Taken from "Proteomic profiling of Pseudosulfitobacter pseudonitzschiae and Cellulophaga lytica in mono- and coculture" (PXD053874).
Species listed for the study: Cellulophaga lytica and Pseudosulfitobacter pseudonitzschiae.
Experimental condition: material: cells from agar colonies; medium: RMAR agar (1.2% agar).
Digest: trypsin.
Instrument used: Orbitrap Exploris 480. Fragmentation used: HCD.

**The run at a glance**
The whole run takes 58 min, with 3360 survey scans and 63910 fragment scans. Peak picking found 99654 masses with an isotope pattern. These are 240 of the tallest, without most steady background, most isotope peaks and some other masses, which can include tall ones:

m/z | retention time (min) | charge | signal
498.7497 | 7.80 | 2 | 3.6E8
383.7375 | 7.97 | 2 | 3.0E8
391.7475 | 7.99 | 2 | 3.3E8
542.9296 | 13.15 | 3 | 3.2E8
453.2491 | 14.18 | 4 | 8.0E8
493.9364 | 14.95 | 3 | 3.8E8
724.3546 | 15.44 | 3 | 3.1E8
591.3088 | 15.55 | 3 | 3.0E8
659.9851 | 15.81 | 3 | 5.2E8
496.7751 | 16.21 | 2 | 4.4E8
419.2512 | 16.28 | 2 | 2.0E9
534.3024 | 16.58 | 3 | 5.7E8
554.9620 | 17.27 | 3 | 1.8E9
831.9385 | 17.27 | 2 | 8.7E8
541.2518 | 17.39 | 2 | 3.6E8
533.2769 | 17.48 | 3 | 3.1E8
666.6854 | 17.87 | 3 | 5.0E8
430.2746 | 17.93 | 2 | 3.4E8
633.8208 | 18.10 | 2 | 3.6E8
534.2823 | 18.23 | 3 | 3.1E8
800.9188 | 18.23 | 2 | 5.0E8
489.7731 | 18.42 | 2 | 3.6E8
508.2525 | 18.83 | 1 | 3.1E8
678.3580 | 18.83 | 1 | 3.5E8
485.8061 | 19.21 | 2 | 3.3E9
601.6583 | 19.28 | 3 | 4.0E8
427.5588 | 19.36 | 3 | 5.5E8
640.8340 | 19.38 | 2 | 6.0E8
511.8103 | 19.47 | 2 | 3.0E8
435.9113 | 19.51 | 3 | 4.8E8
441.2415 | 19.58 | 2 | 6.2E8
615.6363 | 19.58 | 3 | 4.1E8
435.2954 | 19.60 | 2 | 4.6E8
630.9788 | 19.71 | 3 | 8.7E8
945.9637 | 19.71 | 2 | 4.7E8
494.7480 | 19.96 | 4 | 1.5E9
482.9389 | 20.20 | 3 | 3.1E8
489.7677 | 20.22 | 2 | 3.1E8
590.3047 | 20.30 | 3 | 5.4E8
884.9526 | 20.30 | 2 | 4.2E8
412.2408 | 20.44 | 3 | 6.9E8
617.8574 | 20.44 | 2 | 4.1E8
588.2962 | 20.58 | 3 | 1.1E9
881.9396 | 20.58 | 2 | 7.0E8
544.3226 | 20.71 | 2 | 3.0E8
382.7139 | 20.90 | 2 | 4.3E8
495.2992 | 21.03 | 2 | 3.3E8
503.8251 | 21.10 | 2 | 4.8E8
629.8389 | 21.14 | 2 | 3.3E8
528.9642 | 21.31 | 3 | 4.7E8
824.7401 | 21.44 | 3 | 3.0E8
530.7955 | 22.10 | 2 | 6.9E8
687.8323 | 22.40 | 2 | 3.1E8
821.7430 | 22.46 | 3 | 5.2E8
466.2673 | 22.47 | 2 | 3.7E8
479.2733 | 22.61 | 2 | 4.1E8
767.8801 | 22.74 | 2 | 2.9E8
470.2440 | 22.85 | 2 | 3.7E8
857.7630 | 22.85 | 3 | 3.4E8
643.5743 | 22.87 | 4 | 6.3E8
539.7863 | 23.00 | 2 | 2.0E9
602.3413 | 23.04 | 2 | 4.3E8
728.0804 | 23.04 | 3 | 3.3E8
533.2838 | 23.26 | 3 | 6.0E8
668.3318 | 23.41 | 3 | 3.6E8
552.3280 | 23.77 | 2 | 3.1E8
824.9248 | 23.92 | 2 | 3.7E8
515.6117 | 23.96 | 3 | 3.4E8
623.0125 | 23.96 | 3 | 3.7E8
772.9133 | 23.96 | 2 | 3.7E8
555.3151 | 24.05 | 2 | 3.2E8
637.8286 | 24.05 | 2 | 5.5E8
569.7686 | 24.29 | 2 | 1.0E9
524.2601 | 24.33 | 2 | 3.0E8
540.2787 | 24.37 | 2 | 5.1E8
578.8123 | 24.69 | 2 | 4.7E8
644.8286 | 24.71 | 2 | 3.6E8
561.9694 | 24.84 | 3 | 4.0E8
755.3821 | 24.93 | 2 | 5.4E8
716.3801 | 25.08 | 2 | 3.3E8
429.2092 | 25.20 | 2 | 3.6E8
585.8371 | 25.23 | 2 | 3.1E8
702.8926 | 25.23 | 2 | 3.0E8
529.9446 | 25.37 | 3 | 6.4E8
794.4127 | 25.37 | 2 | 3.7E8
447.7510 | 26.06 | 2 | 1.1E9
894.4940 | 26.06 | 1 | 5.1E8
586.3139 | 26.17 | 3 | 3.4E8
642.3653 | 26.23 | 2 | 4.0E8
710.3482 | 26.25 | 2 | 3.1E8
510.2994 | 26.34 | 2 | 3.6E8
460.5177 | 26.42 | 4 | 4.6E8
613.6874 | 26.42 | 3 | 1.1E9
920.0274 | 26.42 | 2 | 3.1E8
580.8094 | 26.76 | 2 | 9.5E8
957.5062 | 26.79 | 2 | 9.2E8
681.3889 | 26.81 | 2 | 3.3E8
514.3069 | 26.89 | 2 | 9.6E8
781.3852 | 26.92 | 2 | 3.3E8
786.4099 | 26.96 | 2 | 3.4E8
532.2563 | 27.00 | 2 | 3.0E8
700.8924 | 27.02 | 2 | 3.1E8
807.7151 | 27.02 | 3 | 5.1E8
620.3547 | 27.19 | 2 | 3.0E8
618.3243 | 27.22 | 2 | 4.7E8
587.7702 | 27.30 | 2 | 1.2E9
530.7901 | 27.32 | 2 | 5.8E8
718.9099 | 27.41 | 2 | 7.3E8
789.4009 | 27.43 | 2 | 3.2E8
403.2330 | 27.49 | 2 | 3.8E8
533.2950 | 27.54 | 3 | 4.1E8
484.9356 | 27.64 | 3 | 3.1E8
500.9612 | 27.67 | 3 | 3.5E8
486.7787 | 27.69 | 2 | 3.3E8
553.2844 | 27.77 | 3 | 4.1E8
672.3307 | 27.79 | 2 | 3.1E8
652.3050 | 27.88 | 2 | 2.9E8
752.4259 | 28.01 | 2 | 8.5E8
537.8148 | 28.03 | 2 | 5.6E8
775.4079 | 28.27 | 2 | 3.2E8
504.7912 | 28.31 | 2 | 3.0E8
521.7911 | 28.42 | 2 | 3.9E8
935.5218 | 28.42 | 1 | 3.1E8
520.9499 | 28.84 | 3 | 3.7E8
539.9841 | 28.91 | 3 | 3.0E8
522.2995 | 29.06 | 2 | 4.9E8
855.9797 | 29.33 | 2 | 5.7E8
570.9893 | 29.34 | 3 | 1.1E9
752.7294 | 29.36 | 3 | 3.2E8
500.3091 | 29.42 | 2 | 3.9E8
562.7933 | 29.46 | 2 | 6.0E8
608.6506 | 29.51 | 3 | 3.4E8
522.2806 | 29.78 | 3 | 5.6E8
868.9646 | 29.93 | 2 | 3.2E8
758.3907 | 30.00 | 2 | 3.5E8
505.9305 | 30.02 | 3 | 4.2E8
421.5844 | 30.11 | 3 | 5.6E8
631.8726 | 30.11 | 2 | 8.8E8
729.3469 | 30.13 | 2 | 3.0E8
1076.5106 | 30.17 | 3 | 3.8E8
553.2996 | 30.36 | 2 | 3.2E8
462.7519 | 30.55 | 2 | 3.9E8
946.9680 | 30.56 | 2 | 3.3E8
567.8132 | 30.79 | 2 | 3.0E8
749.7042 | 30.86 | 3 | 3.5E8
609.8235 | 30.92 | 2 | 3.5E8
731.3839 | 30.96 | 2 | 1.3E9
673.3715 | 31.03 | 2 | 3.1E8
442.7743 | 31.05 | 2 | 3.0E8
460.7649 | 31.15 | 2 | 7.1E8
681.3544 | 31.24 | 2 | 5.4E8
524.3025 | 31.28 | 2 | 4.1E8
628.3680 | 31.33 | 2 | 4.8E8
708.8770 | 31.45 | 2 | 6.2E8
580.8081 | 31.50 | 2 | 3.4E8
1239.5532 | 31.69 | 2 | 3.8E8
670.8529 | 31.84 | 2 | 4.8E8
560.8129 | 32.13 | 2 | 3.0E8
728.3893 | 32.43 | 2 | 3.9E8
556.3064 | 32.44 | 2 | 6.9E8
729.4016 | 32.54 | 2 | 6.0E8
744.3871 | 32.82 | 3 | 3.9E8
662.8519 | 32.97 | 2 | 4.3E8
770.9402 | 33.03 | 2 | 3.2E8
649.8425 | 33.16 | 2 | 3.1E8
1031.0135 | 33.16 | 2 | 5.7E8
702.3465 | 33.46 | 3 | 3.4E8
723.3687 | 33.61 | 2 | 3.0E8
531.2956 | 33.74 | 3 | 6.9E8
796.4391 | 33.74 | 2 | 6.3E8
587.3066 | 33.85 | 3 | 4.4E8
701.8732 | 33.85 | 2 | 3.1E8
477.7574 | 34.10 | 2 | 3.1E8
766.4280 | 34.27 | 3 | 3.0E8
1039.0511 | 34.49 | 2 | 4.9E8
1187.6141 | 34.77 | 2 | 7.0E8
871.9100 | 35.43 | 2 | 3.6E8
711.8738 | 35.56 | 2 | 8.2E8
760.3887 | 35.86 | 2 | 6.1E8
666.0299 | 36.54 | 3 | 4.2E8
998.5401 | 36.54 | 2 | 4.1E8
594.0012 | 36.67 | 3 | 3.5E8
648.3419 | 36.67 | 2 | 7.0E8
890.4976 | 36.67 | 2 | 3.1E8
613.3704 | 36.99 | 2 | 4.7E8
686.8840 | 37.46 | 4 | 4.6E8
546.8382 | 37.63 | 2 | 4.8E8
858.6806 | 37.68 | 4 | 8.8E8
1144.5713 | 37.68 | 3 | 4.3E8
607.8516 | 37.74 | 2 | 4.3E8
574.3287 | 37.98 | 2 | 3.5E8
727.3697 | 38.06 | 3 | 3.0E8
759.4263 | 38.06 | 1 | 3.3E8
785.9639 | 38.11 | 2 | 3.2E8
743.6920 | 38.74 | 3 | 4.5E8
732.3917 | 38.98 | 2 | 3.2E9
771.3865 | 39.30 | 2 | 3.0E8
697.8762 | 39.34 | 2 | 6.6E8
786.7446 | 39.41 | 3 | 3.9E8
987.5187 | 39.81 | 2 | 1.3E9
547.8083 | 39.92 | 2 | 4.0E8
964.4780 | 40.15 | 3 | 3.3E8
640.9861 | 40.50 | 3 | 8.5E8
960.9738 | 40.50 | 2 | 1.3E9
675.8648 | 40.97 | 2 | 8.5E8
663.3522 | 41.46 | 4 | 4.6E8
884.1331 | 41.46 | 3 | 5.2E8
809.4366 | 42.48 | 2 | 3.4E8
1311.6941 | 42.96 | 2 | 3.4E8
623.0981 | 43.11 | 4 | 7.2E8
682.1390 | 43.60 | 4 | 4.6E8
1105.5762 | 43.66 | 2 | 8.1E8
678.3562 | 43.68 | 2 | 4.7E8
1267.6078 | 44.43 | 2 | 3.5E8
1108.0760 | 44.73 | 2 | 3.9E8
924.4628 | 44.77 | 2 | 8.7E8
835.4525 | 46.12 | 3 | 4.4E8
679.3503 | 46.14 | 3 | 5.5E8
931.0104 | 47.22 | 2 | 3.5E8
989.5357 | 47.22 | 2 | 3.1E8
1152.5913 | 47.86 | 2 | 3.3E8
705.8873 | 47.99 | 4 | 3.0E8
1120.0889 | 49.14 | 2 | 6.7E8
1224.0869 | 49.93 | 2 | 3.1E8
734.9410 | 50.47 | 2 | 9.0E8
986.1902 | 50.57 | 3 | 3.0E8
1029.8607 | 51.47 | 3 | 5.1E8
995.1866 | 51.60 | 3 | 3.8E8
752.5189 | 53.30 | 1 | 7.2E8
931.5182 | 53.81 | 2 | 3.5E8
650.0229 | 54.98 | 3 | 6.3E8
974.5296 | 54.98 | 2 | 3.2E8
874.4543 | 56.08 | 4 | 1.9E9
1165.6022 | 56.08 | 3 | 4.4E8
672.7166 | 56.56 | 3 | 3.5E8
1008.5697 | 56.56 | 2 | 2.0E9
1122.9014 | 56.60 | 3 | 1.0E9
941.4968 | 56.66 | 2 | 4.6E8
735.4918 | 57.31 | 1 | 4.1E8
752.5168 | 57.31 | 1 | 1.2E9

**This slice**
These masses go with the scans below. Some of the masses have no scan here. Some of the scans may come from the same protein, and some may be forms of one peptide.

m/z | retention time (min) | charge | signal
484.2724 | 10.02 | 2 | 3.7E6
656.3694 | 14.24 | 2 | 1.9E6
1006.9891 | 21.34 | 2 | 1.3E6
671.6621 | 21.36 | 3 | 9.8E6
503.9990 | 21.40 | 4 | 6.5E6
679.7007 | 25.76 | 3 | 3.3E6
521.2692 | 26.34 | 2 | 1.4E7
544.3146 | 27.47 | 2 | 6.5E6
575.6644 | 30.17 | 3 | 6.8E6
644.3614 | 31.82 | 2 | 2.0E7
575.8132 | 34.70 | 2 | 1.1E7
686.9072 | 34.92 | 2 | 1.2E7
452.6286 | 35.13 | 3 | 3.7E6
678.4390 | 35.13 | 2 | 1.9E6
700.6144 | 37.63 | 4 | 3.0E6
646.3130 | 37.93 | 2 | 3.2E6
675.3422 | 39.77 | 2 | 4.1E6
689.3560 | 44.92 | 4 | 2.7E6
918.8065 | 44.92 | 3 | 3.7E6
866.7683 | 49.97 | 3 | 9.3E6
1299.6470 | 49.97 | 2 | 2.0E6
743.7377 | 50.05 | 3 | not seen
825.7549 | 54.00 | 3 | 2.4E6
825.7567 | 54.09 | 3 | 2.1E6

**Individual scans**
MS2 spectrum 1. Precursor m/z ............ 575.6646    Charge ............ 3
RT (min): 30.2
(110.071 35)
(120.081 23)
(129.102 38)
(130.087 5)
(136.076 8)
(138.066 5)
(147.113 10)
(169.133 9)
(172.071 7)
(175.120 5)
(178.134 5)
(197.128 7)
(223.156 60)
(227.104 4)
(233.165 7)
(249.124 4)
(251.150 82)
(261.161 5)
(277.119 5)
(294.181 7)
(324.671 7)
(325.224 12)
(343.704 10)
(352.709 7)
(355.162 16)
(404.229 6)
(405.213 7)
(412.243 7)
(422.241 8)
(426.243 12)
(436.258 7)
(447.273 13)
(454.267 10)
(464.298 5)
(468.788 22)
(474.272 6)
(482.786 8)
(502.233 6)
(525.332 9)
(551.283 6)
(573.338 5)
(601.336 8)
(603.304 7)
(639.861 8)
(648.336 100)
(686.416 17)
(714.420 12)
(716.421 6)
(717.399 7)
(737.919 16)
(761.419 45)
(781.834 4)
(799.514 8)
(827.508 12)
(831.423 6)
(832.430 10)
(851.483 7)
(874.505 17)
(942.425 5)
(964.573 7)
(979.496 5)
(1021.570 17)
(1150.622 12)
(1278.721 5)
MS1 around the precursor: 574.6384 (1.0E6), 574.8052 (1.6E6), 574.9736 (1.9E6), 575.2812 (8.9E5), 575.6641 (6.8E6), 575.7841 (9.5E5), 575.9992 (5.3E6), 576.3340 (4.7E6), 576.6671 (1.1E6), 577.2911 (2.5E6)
Interpretation: HLPVKEFILPEQFK
Assignment confidence: very strong, 99%
Source protein: Lipoyl synthase (lipA, F0RAN0)
Ions assigned:
y1 147.113
y2 294.181
y3 422.241
y4 551.283
y5 648.336
y5++ 324.671
y6 761.419
y7 874.505
y8 1021.570
y9 1150.622
y10 1278.721
y10++ 639.861
y12++ 737.919
b2 251.150
b4 447.273
b6++ 352.709
b7 851.483
b7++ 426.243
b8 964.573
b8++ 482.786
y1-H2O 129.102
y1-NH3 130.087
y3-H2O 404.229
y3-NH3 405.213
b6-H2O++ 343.704
b8-NH3++ 474.272
a2 223.156
int. PV-CO 169.133
int. PV 197.128
int. PE 227.104
int. FI-CO 233.165
int. EF-CO 249.124
int. FI 261.161
int. EF 277.119
int. PVK 325.224
int. PEQ 355.162
int. PVKE 454.267
int. PEQF 502.233
int. PVKEF 601.336
int. PVKEFI 714.420
imm H 110.071
imm F 120.081

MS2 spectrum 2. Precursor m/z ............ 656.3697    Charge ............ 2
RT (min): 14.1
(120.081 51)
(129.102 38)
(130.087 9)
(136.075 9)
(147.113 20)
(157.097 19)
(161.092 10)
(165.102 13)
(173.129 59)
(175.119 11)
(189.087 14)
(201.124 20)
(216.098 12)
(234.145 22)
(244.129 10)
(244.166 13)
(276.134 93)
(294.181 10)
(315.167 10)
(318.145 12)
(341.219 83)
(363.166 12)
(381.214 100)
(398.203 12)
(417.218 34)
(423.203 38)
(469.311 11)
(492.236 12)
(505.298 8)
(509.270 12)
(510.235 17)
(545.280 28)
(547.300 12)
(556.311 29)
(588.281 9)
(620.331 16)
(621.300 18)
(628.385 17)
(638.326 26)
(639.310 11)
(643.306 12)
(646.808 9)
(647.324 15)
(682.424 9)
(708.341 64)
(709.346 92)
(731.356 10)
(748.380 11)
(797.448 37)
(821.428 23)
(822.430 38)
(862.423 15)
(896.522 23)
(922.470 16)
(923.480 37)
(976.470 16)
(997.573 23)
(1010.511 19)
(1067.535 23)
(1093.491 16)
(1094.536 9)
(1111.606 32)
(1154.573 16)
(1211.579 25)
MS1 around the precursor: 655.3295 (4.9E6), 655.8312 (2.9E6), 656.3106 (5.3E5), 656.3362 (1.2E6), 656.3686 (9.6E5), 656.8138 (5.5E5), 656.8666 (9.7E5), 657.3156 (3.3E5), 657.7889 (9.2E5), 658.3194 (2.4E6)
Interpretation: SINTVDNVKPPK
Assignment confidence: very strong, 99%
Source protein: Lipoyl synthase (lipA, F0RAN0)
Ions assigned:
y1 147.113
y2 244.166
y3 341.219
y4 469.311
y6 682.424
y7 797.448
y8 896.522
y9 997.573
y10 1111.606
y10++ 556.311
b2 201.124
b3 315.167
y1-H2O 129.102
y1-NH3 130.087
y10-H2O++ 547.300
b4-H2O 398.203
a2 173.129
Probably co-isolated: VGSGSTIYQGANR/2 at m/z 655.33, with b2 157.097, y1 175.119, b3 244.129, y4 417.218, y5 545.280, y6 708.341, y7 821.428, y8 922.470

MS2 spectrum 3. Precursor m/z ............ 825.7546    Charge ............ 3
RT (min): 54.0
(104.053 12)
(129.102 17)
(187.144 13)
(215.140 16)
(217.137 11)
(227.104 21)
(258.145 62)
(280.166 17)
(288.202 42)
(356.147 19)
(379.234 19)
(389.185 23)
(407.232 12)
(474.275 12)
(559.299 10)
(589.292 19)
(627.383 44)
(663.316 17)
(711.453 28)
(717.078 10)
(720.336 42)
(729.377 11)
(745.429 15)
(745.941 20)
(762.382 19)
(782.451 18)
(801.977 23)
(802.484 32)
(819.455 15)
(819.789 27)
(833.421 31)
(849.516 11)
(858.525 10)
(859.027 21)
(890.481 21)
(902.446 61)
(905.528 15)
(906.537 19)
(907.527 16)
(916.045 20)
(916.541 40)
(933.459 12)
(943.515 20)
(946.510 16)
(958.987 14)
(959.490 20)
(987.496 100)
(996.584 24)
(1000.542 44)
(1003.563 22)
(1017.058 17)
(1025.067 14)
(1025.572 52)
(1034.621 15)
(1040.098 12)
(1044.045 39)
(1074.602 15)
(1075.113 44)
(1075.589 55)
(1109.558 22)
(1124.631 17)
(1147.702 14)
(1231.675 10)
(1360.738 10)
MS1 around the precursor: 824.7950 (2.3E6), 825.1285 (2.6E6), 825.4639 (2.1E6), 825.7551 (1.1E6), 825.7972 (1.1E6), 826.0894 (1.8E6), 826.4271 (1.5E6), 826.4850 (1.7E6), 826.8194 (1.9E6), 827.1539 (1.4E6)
Interpretation: SGIMLGLGEQEEEVIKVMEDLR
Assignment confidence: very strong, 99%
Source protein: Lipoyl synthase (lipA, F0RAN0)
Ions assigned:
y2 288.202
y5 663.316
y6 762.382
y7 890.481
y8 1003.563
y10 1231.675
y11 1360.738
y15++ 902.446
y16++ 958.987
y17++ 987.496
y18++ 1044.045
y19++ 1109.558
b3 258.145
b4 389.185
b6 559.299
imm M 104.053
y16++ iso1 959.490

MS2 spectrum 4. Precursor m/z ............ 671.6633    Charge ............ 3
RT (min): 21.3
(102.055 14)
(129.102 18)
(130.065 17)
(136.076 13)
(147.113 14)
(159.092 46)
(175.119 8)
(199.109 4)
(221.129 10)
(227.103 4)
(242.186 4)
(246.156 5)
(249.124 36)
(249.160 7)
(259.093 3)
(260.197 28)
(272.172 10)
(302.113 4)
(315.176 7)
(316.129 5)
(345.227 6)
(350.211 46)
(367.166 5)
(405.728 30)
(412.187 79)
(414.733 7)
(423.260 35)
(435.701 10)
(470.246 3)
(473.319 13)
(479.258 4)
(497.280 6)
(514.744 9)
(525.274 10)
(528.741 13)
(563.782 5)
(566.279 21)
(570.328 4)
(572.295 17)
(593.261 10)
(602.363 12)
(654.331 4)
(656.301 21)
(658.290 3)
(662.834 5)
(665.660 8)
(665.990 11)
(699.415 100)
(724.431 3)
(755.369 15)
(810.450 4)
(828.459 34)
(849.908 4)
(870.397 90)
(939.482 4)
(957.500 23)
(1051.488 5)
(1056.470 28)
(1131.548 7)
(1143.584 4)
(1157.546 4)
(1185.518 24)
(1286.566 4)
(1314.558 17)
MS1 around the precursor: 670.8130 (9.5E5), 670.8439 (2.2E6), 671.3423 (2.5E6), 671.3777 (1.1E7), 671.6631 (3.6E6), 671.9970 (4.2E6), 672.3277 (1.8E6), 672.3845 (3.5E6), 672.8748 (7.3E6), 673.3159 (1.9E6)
Interpretation: TGRPEDVDWEEPEKVAR
Assignment confidence: very strong, 99%
Source protein: Lipoyl synthase (lipA, F0RAN0)
Ions assigned:
y1 175.119
y2 246.156
y3 345.227
y4 473.319
y5 602.363
y6 699.415
y6++ 350.211
y7 828.459
y7++ 414.733
y8 957.500
y8++ 479.258
y9 1143.584
y9++ 572.295
y14++ 849.908
b3 315.176
b6 656.301
b7 755.369
b8 870.397
b8++ 435.701
b9 1056.470
b9++ 528.741
b10 1185.518
b10++ 593.261
b11 1314.558
y7-H2O 810.450
y7-H2O++ 405.728
y8-H2O 939.482
y8-H2O++ 470.246
y9-NH3++ 563.782
a11 1286.566
parent-H2O+++ 665.660
parent-NH3+++ 665.990
int. PE-CO 199.109
int. PE 227.103
int. EE 259.093
int. DW 302.113
int. WE 316.129
imm E 102.055
imm W 159.092

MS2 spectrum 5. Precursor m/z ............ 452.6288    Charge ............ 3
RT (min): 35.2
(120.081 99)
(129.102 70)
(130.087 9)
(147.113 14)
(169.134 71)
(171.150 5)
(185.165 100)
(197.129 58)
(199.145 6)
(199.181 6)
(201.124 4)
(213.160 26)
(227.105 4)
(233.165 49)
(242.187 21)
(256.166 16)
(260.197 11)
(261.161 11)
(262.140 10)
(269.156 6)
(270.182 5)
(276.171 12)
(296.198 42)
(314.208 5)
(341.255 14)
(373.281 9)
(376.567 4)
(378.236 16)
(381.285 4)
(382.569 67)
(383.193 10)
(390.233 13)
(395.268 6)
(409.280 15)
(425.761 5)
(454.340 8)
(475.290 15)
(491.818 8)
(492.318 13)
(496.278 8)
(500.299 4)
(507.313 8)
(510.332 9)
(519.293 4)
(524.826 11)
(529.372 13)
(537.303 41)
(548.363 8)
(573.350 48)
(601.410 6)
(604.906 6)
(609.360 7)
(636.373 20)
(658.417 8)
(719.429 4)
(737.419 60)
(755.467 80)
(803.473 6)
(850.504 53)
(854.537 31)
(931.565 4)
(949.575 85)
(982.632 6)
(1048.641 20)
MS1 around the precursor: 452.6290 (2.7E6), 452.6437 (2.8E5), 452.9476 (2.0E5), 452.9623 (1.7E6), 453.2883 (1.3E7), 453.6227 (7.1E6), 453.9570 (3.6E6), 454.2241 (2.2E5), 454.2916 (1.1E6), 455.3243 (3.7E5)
Interpretation: FLIKVPEGVILK
Assignment confidence: very strong, 99%
Source protein: Adhesin domain-containing protein (Celly_0493, F0R9Z9)
Ions assigned:
y1 147.113
y2 260.197
y3 373.281
y5 529.372
y6 658.417
y7 755.467
y7++ 378.236
y8 854.537
y9 982.632
y9++ 491.818
y10++ 548.363
y11++ 604.906
b2 261.161
b5 601.410
y1-H2O 129.102
y1-NH3 130.087
y2-H2O 242.187
y4-H2O 454.340
a2 233.165
int. GVI 270.182
int. IKV 341.255
int. VPEG 383.193
int. PEGVI 496.278
int. PEGVIL 609.360
imm F 120.081
Probably co-isolated: VLPVVITVFKDK/3 at m/z 453.29, with b2 213.160, y2 262.140, y3 390.233, b4 409.280, y4 537.303, y5 636.373, y6 737.419, y7 850.504, y8 949.575, y9 1048.641

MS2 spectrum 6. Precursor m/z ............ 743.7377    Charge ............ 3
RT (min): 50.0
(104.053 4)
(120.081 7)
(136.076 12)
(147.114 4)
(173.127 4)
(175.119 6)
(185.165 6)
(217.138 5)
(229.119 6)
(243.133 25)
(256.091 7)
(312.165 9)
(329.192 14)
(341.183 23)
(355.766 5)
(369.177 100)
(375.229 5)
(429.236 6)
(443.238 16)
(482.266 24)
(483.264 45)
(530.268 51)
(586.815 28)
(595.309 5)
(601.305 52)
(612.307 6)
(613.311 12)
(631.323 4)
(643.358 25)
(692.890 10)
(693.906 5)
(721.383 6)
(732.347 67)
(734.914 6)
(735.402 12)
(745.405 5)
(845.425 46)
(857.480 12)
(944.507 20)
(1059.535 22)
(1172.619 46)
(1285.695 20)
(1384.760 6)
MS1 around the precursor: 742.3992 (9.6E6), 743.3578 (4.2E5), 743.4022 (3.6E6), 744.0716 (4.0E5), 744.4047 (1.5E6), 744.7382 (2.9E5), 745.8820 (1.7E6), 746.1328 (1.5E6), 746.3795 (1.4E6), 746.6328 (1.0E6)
Interpretation: IDLSPKEFELLVLMASNPGR
Assignment confidence: very strong, 99%
Source protein: Phosphate regulon transcriptional regulatory protein PhoB (Celly_2950, F0RCA3)
Ions assigned:
y1 175.119
y3 329.192
y4 443.238
y5 530.268
y6 601.305
y7 732.347
y8 845.425
y9 944.507
b2 229.119
b4 429.236
b9 1059.535
b10 1172.619
b10++ 586.815
b11 1285.695
b11++ 643.358
b12 1384.760
b12++ 692.890
y3-NH3 312.165
int. EL 243.133
imm M 104.053
imm F 120.081

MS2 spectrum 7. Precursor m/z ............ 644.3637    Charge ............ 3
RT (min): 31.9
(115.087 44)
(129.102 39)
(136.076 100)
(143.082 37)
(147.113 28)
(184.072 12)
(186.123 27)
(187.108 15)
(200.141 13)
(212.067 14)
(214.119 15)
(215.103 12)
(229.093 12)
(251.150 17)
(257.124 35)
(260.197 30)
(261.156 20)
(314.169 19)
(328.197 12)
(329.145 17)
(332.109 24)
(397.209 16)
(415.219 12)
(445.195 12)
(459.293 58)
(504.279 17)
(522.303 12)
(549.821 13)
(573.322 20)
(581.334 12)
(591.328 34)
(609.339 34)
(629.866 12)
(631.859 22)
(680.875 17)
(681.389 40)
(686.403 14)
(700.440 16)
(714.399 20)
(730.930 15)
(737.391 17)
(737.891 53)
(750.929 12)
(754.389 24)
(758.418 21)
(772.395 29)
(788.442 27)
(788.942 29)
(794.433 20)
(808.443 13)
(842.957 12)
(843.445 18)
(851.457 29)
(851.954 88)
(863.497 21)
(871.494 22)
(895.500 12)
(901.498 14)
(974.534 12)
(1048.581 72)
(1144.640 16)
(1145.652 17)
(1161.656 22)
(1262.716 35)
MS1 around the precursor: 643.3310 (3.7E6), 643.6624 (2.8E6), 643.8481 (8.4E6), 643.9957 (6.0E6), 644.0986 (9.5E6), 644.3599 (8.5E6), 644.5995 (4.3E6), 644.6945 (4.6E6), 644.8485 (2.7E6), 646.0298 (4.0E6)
Interpretation: AANVDVVTIGQYLQPSKK
Assignment confidence: strong, 90%
Source protein: Lipoyl synthase (lipA, F0RAN0)
Ions assigned:
y1 147.113
y4 459.293
y6 700.440
y7 863.497
y9 1048.581
y10 1161.656
y10++ 581.334
y11 1262.716
y11++ 631.859
y12++ 681.389
y13++ 730.930
y14++ 788.442
b2 143.082
b3 257.124
y1-H2O 129.102
y8-NH3 974.534
y10-NH3 1144.640
a2 115.087
int. VDV 314.169
int. NVD 329.145
int. DVVT 415.219
imm Y 136.076
y14++ iso1 788.942
y10-NH3 iso1 1145.652
Probably co-isolated: HLVTASYVSDELLGLNKEVKDNK/4 at m/z 643.85, with b2 251.150, y2 261.156, y4 504.279, b5 522.303, b6 609.339, b7 772.395

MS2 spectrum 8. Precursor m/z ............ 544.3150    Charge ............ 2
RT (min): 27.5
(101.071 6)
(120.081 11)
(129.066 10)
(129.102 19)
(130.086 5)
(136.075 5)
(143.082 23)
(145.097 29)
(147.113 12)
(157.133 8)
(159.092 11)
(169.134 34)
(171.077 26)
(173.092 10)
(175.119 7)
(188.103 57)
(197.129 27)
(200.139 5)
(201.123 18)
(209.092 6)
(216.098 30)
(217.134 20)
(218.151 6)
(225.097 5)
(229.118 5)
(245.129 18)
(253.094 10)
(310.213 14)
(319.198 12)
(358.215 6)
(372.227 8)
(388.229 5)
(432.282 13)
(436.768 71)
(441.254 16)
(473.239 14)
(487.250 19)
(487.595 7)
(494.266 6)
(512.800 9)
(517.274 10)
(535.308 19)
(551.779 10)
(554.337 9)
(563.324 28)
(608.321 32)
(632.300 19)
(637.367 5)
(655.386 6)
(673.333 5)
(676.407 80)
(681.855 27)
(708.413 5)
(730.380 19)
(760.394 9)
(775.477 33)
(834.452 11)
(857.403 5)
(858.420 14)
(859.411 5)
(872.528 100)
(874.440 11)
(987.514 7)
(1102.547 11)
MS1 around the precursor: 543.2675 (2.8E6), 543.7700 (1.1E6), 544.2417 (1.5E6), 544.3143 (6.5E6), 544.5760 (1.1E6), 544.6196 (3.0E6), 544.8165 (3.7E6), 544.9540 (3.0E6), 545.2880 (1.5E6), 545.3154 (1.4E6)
Interpretation: NTPVIMLTAK
Assignment confidence: very strong, 99%
Source protein: Phosphate regulon transcriptional regulatory protein PhoB (Celly_2950, F0RCA3)
Ions assigned:
y1 147.113
y2 218.151
y3 319.198
y4 432.282
y5 563.324
y6 676.407
y7 775.477
y8 872.528
y8++ 436.768
b2 216.098
y1-H2O 129.102
y1-NH3 130.086
y2-H2O 200.139
y2-NH3 201.123
a2 188.103
parent-H2O++ 535.308
int. PV-CO 169.134
int. PV 197.129
int. PVI 310.213
int. IML 358.215
int. PVIM 441.254
int. PVIML 554.337
int. PVIMLT 655.386
Probably co-isolated: TAPFLDLNKDEVNR/3 at m/z 544.62, with b2 173.092, y1 175.119, y3 388.229, y4 517.274, y5 632.300, y6 760.394, y7 874.440, y9 1102.547

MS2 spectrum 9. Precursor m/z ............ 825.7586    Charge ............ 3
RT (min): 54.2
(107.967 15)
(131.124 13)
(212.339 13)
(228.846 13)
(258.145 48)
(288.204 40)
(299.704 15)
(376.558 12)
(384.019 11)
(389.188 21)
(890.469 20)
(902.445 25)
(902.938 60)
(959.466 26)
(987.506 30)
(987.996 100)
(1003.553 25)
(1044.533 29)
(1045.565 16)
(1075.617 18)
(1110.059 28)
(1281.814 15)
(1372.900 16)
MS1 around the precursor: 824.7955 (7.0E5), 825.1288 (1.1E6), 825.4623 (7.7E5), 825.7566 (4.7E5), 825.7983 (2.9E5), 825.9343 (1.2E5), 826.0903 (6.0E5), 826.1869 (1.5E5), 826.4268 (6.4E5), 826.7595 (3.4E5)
The same precursor as scan 3 and at about the same time. Recurring here: that scan's b3, b4, y2, y7, y8, y15++ and y17++.
Interpretation: SGIMLGLGEQEEEVIKVMEDLR
Assignment confidence: strong, 90%
Source protein: Lipoyl synthase (lipA, F0RAN0)
Ions assigned:
y2 288.204
y7 890.469
y8 1003.553
y15++ 902.445
y17++ 987.506
b3 258.145
b4 389.188

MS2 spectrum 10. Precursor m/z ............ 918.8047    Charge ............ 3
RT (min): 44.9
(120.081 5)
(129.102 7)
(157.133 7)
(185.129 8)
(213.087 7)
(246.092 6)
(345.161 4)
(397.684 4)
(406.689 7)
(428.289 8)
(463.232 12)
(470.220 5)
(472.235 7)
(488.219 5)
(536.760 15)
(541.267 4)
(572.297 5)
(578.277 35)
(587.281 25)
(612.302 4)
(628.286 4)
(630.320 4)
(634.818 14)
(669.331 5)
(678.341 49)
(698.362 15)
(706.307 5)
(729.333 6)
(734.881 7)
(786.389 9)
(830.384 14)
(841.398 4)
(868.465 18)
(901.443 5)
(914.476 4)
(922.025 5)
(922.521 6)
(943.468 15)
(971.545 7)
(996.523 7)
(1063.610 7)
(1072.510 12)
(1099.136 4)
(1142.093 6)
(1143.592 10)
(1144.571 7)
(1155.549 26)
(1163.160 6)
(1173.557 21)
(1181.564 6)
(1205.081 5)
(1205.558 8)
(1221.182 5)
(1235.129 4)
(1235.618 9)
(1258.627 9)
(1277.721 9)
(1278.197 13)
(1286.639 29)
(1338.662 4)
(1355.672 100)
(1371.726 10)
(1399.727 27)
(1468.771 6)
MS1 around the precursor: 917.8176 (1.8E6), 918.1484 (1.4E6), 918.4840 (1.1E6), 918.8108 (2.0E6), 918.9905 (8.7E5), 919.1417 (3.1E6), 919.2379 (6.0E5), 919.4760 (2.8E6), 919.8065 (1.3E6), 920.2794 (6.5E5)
Interpretation: RMNPETTLETLIPDFQGIGTHLDR
Assignment confidence: very strong, 99%
Source protein: Lipoyl synthase (lipA, F0RAN0)
Ions assigned:
y6 698.362
y8 868.465
y9 996.523
y10 1143.592
y10++ 572.297
y11 1258.627
y12 1355.672
y12++ 678.341
y13 1468.771
y13++ 734.881
b5 628.286
b6 729.333
b7 830.384
b8 943.468
b8++ 472.235
b9 1072.510
b9++ 536.760
b10 1173.557
b10++ 587.281
b11 1286.639
b12 1399.727
y12-H2O++ 669.331
b7-H2O++ 406.689
b8-H2O++ 463.232
b10-H2O 1155.549
b10-H2O++ 578.277
b11-H2O++ 634.818
a12 1371.726
int. PD 213.087
int. MN 246.092
imm F 120.081

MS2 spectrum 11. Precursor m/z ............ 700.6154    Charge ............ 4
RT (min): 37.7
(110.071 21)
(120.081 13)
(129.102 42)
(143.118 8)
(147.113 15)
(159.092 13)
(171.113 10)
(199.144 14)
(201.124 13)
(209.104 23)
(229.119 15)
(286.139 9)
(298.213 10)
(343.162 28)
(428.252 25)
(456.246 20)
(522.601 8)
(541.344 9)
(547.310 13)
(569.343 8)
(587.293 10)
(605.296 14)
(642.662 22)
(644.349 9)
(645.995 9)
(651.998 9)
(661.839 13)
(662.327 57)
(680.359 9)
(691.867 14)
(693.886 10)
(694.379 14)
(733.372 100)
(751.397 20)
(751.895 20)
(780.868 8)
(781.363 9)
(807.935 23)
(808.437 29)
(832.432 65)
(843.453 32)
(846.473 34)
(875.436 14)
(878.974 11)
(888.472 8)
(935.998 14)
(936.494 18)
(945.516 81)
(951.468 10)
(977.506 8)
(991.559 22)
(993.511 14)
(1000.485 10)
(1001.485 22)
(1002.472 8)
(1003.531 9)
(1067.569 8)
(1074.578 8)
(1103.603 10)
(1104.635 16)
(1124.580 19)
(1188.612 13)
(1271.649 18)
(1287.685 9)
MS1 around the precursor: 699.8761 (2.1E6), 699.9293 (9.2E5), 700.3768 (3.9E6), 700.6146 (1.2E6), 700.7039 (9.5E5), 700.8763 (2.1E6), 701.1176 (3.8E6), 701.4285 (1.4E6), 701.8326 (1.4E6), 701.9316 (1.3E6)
Interpretation: HAVITSVDRDDLKDMGSIIWAETVK
Assignment confidence: strong, 90%
Source protein: Lipoyl synthase (lipA, F0RAN0)
Ions assigned:
y1 147.113
y5 547.310
y7 846.473
y10 1103.603
b2 209.104
b11++ 605.296
b12++ 661.839
b14+++ 522.601
b18+++ 651.998
y1-H2O 129.102
imm H 110.071
imm W 159.092
Probably co-isolated: GLDGILVAPGFGER/2 at m/z 700.88, with b2 171.113, b3 286.139, b4 343.162, b5 456.246, y6 662.327, y8 832.432, y9 945.516

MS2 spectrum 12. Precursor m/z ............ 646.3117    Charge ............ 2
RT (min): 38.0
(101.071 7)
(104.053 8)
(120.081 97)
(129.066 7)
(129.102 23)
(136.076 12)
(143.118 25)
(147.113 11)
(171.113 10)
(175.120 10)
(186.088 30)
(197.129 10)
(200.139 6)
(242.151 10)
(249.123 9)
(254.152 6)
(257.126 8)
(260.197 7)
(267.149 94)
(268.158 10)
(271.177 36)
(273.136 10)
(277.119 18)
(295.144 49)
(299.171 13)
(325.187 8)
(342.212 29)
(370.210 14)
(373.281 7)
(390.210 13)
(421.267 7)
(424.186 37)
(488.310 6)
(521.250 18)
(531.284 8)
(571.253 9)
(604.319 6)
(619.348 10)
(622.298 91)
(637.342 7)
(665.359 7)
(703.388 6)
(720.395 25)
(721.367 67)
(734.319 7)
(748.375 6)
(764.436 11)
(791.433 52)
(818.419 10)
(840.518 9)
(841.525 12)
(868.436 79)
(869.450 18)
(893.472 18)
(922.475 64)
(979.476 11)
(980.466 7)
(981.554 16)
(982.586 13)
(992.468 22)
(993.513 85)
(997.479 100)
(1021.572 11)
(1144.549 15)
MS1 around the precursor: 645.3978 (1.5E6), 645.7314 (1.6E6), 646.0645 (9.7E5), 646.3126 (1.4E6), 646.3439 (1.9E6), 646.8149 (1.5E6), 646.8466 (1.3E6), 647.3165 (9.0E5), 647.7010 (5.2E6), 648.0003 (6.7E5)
Interpretation: FFEFVTMTNR
Assignment confidence: very strong, 99%
Source protein: Adhesin domain-containing protein (Celly_0493, F0R9Z9)
Ions assigned:
y1 175.120
y3 390.210
y4 521.250
y5 622.298
y6 721.367
y7 868.436
y8 997.479
y9 1144.549
b2 295.144
b3 424.186
b4 571.253
y8-H2O 979.476
a2 267.149
int. FE-CO 249.123
int. FE 277.119
imm M 104.053
imm F 120.081

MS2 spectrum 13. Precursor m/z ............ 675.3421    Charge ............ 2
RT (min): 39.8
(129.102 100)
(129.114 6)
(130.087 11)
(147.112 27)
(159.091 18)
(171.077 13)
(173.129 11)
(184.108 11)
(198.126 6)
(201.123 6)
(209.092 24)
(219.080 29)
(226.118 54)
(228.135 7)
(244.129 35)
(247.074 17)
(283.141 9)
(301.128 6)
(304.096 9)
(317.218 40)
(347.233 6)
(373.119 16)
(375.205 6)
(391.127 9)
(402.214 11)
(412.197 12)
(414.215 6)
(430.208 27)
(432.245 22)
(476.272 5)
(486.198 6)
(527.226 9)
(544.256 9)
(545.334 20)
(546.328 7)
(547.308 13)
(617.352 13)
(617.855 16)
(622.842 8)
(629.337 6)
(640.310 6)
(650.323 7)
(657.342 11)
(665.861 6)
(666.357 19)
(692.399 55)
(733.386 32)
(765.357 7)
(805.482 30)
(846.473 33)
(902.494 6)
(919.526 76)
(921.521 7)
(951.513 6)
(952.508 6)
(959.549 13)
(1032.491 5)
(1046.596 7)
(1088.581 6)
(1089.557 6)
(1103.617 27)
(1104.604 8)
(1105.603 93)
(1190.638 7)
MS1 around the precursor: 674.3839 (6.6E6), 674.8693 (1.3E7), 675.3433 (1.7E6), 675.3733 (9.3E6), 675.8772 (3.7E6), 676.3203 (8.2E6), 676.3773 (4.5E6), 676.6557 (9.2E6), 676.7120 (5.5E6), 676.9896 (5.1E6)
Compared with scan 11, this peptide measures about 1449.76 Da lighter. Shared peaks include that scan's y1, y5, y7 and y10.
Interpretation: DMGSIIWAETVK
Assignment confidence: very strong, 99%
Source protein: Lipoyl synthase (lipA, F0RAN0)
Ions assigned:
y1 147.112
y3 347.233
y4 476.272
y5 547.308
y6 733.386
y7 846.473
y8 959.549
y9 1046.596
y10 1103.617
b2 247.074
b3 304.096
b4 391.127
y1-H2O 129.102
y1-NH3 130.087
b4-H2O 373.119
b5-H2O 486.198
a2 219.080
imm W 159.091

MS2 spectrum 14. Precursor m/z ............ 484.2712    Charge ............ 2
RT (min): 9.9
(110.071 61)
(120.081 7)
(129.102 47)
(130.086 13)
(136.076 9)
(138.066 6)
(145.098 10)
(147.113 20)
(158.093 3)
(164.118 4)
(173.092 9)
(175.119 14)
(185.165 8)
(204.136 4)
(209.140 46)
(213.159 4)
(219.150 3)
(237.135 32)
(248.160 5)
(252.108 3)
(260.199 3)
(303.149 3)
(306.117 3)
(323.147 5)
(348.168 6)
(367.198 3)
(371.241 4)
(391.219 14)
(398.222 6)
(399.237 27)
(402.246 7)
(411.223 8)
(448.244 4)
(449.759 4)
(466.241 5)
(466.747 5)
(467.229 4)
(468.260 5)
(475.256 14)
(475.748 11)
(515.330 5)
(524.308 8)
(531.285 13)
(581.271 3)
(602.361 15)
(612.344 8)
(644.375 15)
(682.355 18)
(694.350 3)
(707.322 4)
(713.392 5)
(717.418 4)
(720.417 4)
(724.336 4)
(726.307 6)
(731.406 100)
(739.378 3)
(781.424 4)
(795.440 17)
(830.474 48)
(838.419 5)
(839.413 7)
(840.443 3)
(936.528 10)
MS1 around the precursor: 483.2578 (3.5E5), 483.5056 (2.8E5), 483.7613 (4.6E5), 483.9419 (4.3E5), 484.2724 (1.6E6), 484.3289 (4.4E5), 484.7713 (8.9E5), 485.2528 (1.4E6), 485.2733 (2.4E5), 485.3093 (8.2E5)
Interpretation: HVESGALVR
Assignment confidence: very strong, 99%
Source protein: Lipoyl synthase (lipA, F0RAN0)
Ions assigned:
y1 175.119
y5 515.330
y6 602.361
y7 731.406
y8 830.474
b2 237.135
b6 581.271
b7 694.350
y1-NH3 158.093
y7-H2O 713.392
b3-H2O 348.168
a2 209.140
int. LV-CO 185.165
int. LV 213.159
imm H 110.071

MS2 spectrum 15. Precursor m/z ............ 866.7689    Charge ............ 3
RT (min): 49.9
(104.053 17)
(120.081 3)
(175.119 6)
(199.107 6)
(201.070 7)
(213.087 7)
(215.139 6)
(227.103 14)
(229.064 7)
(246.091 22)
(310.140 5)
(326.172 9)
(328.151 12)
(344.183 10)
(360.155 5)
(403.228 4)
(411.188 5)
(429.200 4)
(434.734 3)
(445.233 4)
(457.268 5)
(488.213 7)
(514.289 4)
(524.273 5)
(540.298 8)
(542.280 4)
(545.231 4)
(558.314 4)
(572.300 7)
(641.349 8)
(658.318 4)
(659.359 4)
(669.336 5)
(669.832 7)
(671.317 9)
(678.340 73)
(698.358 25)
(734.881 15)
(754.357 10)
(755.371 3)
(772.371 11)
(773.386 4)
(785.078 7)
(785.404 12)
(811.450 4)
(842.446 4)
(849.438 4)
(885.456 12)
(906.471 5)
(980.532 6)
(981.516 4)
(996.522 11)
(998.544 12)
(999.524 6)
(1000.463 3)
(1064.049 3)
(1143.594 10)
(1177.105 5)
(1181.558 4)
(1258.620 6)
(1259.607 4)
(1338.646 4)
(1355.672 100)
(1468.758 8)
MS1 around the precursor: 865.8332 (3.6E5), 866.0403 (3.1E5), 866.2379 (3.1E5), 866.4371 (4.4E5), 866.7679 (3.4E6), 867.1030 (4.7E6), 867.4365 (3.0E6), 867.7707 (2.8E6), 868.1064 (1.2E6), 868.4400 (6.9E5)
Relative to scan 10, the neutral mass is about 156.11 Da lighter. Recurring here: that scan's y9, y10, y10++, y11, y12, y12++, y13 and y13++.
Interpretation: MNPETTLETLIPDFQGIGTHLDR
Assignment confidence: very strong, 99%
Source protein: Lipoyl synthase (lipA, F0RAN0)
Ions assigned:
y1 175.119
y3 403.228
y6 698.358
y7 811.450
y8++ 434.734
y9 996.522
y10 1143.594
y10++ 572.300
y11 1258.620
y12 1355.672
y12++ 678.340
y13 1468.758
y13++ 734.881
y16++ 906.471
y19++ 1064.049
y21++ 1177.105
y21+++ 785.078
b2 246.091
y12-NH3 1338.646
y12-H2O++ 669.336
y12-NH3++ 669.832
b2-NH3 229.064
int. PE-CO 199.107
int. PD 213.087
int. TL 215.139
int. PE 227.103
int. PET-H2O 310.140
int. IPD 326.172
int. PET 328.151
int. TLE 344.183
int. PDF 360.155
int. PETT 429.200
int. ETTL 445.233
int. LETL 457.268
int. PDFQ 488.213
int. PETTL 542.280
int. PDFQGI 658.318
imm M 104.053
imm F 120.081

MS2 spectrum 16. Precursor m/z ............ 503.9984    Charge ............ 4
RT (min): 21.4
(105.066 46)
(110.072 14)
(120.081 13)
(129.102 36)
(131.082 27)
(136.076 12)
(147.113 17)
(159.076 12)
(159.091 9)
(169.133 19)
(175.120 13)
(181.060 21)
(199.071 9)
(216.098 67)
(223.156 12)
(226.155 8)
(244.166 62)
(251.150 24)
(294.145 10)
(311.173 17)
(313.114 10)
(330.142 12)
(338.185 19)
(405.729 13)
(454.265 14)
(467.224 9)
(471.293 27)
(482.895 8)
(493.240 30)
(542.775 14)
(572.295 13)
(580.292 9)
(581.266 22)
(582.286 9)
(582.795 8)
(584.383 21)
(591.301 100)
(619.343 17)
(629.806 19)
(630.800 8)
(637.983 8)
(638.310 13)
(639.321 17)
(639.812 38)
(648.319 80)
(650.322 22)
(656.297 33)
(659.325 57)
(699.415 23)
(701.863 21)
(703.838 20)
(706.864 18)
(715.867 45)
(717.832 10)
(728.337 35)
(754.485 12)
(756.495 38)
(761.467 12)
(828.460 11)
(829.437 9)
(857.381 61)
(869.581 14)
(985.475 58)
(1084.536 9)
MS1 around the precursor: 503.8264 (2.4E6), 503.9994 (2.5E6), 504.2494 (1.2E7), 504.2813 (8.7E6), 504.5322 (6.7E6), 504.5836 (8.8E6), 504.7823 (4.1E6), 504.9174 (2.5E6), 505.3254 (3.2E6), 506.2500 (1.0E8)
Same neutral mass as scan 4, at another charge and at about the same time. Shared peaks include that scan's b6, y1, y6, y7 and y9++.
Interpretation: TGRPEDVDWEEPEKVAR
Assignment confidence: strong, 90%
Source protein: Lipoyl synthase (lipA, F0RAN0)
Ions assigned:
y1 175.120
y6 699.415
y7 828.460
y9++ 572.295
y10++ 629.806
y16+++ 637.983
b2 159.076
b6 656.297
y7-H2O++ 405.729
y12-NH3++ 728.337
a2 131.082
imm W 159.091
Probably co-isolated: SQNPVKEFNEYR/3 at m/z 504.25, with b2 216.098, b3 330.142, y2 338.185, y3 467.224, y4 581.266, y6 857.381, y7 985.475

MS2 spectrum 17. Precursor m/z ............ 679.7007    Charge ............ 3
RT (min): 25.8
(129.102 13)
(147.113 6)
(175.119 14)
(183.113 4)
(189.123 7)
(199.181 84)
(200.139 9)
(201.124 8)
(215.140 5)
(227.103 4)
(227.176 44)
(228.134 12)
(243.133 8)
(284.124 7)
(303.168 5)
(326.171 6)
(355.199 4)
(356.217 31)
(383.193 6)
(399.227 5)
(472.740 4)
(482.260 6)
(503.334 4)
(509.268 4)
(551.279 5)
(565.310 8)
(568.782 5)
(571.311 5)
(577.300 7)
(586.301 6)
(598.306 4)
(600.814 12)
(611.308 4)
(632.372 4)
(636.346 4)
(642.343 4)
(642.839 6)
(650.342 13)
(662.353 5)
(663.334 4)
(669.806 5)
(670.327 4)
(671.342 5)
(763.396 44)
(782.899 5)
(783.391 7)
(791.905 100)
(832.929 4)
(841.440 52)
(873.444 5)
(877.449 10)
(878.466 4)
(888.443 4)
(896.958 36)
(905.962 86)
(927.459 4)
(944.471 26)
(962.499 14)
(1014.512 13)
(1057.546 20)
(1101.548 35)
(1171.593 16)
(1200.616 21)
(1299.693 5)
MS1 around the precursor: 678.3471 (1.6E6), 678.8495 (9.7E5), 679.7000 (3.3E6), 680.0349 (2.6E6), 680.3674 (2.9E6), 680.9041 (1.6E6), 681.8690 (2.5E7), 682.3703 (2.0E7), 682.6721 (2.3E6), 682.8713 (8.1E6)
Interpretation: IIEVGPEVVSHNMETVKR
Assignment confidence: very strong, 99%
Source protein: Lipoyl synthase (lipA, F0RAN0)
Ions assigned:
y1 175.119
y4 503.334
y5 632.372
y7 877.449
y8 1014.512
y9 1101.548
y9++ 551.279
y10 1200.616
y10++ 600.814
y11 1299.693
y11++ 650.342
y13++ 763.396
y14++ 791.905
y15++ 841.440
y16++ 905.962
y17++ 962.499
b2 227.176
b3 356.217
y14-H2O++ 782.899
y14-NH3++ 783.391
y15-NH3++ 832.929
y16-H2O++ 896.958
a2 199.181
int. TV-H2O 183.113
int. TV 201.124
int. IE-CO 215.140
int. PE 227.103
int. IE 243.133
int. GPE 284.124
int. PEV 326.171
int. EVGP 383.193
int. IEVG 399.227

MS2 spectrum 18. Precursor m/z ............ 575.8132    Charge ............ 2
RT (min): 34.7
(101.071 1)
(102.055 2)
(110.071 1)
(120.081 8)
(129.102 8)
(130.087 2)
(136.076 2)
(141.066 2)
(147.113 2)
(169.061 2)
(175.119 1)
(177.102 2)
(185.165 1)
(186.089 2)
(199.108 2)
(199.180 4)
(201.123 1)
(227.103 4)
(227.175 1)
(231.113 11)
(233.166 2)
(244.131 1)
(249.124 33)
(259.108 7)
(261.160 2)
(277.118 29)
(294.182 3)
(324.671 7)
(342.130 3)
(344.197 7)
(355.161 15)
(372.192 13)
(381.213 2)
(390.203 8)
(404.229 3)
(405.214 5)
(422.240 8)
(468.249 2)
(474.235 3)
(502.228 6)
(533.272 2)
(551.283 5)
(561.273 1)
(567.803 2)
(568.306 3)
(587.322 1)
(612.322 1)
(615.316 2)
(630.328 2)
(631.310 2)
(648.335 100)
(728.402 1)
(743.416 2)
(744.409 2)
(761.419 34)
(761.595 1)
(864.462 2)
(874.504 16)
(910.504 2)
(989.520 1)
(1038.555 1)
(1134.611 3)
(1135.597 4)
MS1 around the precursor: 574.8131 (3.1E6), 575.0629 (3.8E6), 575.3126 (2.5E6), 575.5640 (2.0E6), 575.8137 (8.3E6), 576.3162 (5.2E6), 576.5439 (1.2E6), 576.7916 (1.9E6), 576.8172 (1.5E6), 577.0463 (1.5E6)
Against scan 1, this peptide measures about 574.36 Da lighter. Recurring here: that scan's y1, y2, y3, y4, y5, y5++, y6 and y7. Moved by the same mass: that scan's b7 to 277.118 (b2 here), b8 to 390.203 (b3 here).
Interpretation: EFILPEQFK
Assignment confidence: very strong, 99%
Source protein: Lipoyl synthase (lipA, F0RAN0)
Ions assigned:
y1 147.113
y2 294.182
y3 422.240
y4 551.283
y5 648.335
y5++ 324.671
y6 761.419
y6++ 381.213
y7 874.504
b2 277.118
b3 390.203
y1-H2O 129.102
y1-NH3 130.087
y3-H2O 404.229
y3-NH3 405.214
y4-H2O 533.272
y5-H2O 630.328
y5-NH3 631.310
y6-H2O 743.416
b2-H2O 259.108
b3-H2O 372.192
a1 102.055
a2 249.124
int. PE-CO 199.108
int. IL-CO 199.180
int. PE 227.103
int. IL 227.175
int. FI-CO 233.166
int. FI 261.160
int. PEQ 355.161
int. LPEQ 468.249
int. PEQF 502.228
imm Q 101.071
imm F 120.081

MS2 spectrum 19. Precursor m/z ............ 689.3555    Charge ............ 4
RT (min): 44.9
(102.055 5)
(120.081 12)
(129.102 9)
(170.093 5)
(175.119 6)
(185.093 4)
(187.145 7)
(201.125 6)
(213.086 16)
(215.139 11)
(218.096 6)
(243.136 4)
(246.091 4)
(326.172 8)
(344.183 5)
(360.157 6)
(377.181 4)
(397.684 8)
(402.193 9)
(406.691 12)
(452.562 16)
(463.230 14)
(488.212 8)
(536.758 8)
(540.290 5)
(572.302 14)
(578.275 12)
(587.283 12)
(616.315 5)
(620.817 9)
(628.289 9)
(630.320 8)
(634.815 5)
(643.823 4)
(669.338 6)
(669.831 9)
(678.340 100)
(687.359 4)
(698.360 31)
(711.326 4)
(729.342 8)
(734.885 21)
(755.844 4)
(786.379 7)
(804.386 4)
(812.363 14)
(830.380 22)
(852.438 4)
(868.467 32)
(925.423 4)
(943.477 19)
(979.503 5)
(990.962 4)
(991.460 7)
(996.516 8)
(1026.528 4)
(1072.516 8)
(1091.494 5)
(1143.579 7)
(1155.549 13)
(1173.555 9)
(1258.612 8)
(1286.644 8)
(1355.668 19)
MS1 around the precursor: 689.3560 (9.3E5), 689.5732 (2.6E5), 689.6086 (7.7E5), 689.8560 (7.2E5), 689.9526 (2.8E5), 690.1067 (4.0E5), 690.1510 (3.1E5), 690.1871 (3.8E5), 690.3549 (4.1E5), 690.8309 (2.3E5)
The same neutral mass as scan 10, in a different charge state and at about the same time. Shared peaks include scan 10's y8, y9, y10, y10++, y11, y12, y12++ and y13++.
Interpretation: RMNPETTLETLIPDFQGIGTHLDR
Assignment confidence: very strong, 99%
Source protein: Lipoyl synthase (lipA, F0RAN0)
Ions assigned:
y1 175.119
y4 540.290
y6 698.360
y8 868.467
y9 996.516
y10 1143.579
y10++ 572.302
y11 1258.612
y12 1355.668
y12++ 678.340
y12+++ 452.562
y13++ 734.885
b3 402.193
b5 628.289
b6 729.342
b7 830.380
b8 943.477
b9 1072.516
b9++ 536.758
b10 1173.555
b10++ 587.283
b11 1286.644
b11++ 643.823
y9-NH3 979.503
y11-H2O++ 620.817
y12-H2O++ 669.338
y12-NH3++ 669.831
b6-H2O 711.326
b7-H2O 812.363
b7-H2O++ 406.691
b8-H2O++ 463.230
b10-H2O 1155.549
b10-H2O++ 578.275
b11-H2O++ 634.815
int. PD-CO 185.093
int. TL-CO 187.145
int. PD 213.086
int. TL 215.139
int. MN-CO 218.096
int. LE 243.136
int. MN 246.091
int. IPD 326.172
int. TLE 344.183
int. PDF 360.157
int. PDFQ 488.212
imm E 102.055
imm F 120.081

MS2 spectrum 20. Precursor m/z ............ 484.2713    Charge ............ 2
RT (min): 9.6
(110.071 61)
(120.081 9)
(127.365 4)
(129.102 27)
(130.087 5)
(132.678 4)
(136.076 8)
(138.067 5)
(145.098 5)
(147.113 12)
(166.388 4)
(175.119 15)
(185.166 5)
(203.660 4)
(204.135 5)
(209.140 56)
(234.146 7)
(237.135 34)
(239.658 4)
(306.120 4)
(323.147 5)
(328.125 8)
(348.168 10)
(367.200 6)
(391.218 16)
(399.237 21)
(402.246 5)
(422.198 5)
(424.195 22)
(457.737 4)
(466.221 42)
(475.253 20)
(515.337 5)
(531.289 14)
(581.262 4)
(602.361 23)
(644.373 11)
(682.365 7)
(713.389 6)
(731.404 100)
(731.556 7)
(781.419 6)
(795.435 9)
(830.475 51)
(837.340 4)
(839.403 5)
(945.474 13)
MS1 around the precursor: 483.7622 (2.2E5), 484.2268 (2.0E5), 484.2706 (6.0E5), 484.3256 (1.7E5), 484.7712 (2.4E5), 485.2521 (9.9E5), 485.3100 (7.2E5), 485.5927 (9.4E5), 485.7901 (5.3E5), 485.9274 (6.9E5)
The same precursor as scan 14 and at about the same time. Shared peaks include that scan's b2, b6, y1, y5, y6, y7 and y8.
Interpretation: HVESGALVR
Assignment confidence: very strong, 99%
Source protein: Lipoyl synthase (lipA, F0RAN0)
Ions assigned:
y1 175.119
y5 515.337
y6 602.361
y7 731.404
y8 830.475
b2 237.135
b6 581.262
y7-H2O 713.389
b3-H2O 348.168
a2 209.140
imm H 110.071

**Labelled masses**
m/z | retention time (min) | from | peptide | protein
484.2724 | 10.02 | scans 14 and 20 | HVESGALVR | lipA
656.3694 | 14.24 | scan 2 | SINTVDNVKPPK | lipA
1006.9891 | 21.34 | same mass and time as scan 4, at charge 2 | TGRPEDVDWEEPEKVAR | lipA
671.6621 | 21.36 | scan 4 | TGRPEDVDWEEPEKVAR | lipA
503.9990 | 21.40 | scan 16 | TGRPEDVDWEEPEKVAR | lipA
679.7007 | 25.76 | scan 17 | IIEVGPEVVSHNMETVKR | lipA
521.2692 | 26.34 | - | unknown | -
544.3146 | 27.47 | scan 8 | NTPVIMLTAK | Phosphate regulon transcriptional regulatory protein PhoB (F0RCA3)
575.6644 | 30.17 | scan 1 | HLPVKEFILPEQFK | lipA
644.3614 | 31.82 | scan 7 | AANVDVVTIGQYLQPSKK | lipA
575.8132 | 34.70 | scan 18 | EFILPEQFK | lipA
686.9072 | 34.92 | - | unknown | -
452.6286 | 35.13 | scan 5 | FLIKVPEGVILK | Adhesin domain-containing protein (F0R9Z9)
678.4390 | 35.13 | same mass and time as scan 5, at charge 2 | FLIKVPEGVILK | Adhesin domain-containing protein (F0R9Z9)
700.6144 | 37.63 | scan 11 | HAVITSVDRDDLKDMGSIIWAETVK | lipA
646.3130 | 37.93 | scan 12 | FFEFVTMTNR | Adhesin domain-containing protein (F0R9Z9)
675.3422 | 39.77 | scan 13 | DMGSIIWAETVK | lipA
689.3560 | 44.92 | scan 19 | RMNPETTLETLIPDFQGIGTHLDR | lipA
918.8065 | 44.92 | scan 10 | RMNPETTLETLIPDFQGIGTHLDR | lipA
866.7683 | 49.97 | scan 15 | MNPETTLETLIPDFQGIGTHLDR | lipA
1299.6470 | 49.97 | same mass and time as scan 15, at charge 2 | MNPETTLETLIPDFQGIGTHLDR | lipA
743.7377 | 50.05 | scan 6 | IDLSPKEFELLVLMASNPGR | Phosphate regulon transcriptional regulatory protein PhoB (F0RCA3)
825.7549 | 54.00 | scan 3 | SGIMLGLGEQEEEVIKVMEDLR | lipA
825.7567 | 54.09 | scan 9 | SGIMLGLGEQEEEVIKVMEDLR | lipA

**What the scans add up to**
- Scans 1, 2, 3, 4, 7, 9, 10, 11, 13, 14, 15, 16, 17, 18, 19 and 20: 12 peptides of Lipoyl synthase (lipA, F0RAN0). These scans cover residues 2-13, 82-98, 107-131, 135-176, 207-260 and 273-281 of its 291 residues.
- Scans 5 and 12: 2 peptides of Adhesin domain-containing protein (Celly_0493, F0R9Z9). These scans cover residues 105-114 and 169-180 of its 347 residues.
- Scans 6 and 8: 2 peptides of Phosphate regulon transcriptional regulatory protein PhoB (Celly_2950, F0RCA3). These scans cover residues 72-81 and 153-172 of its 230 residues.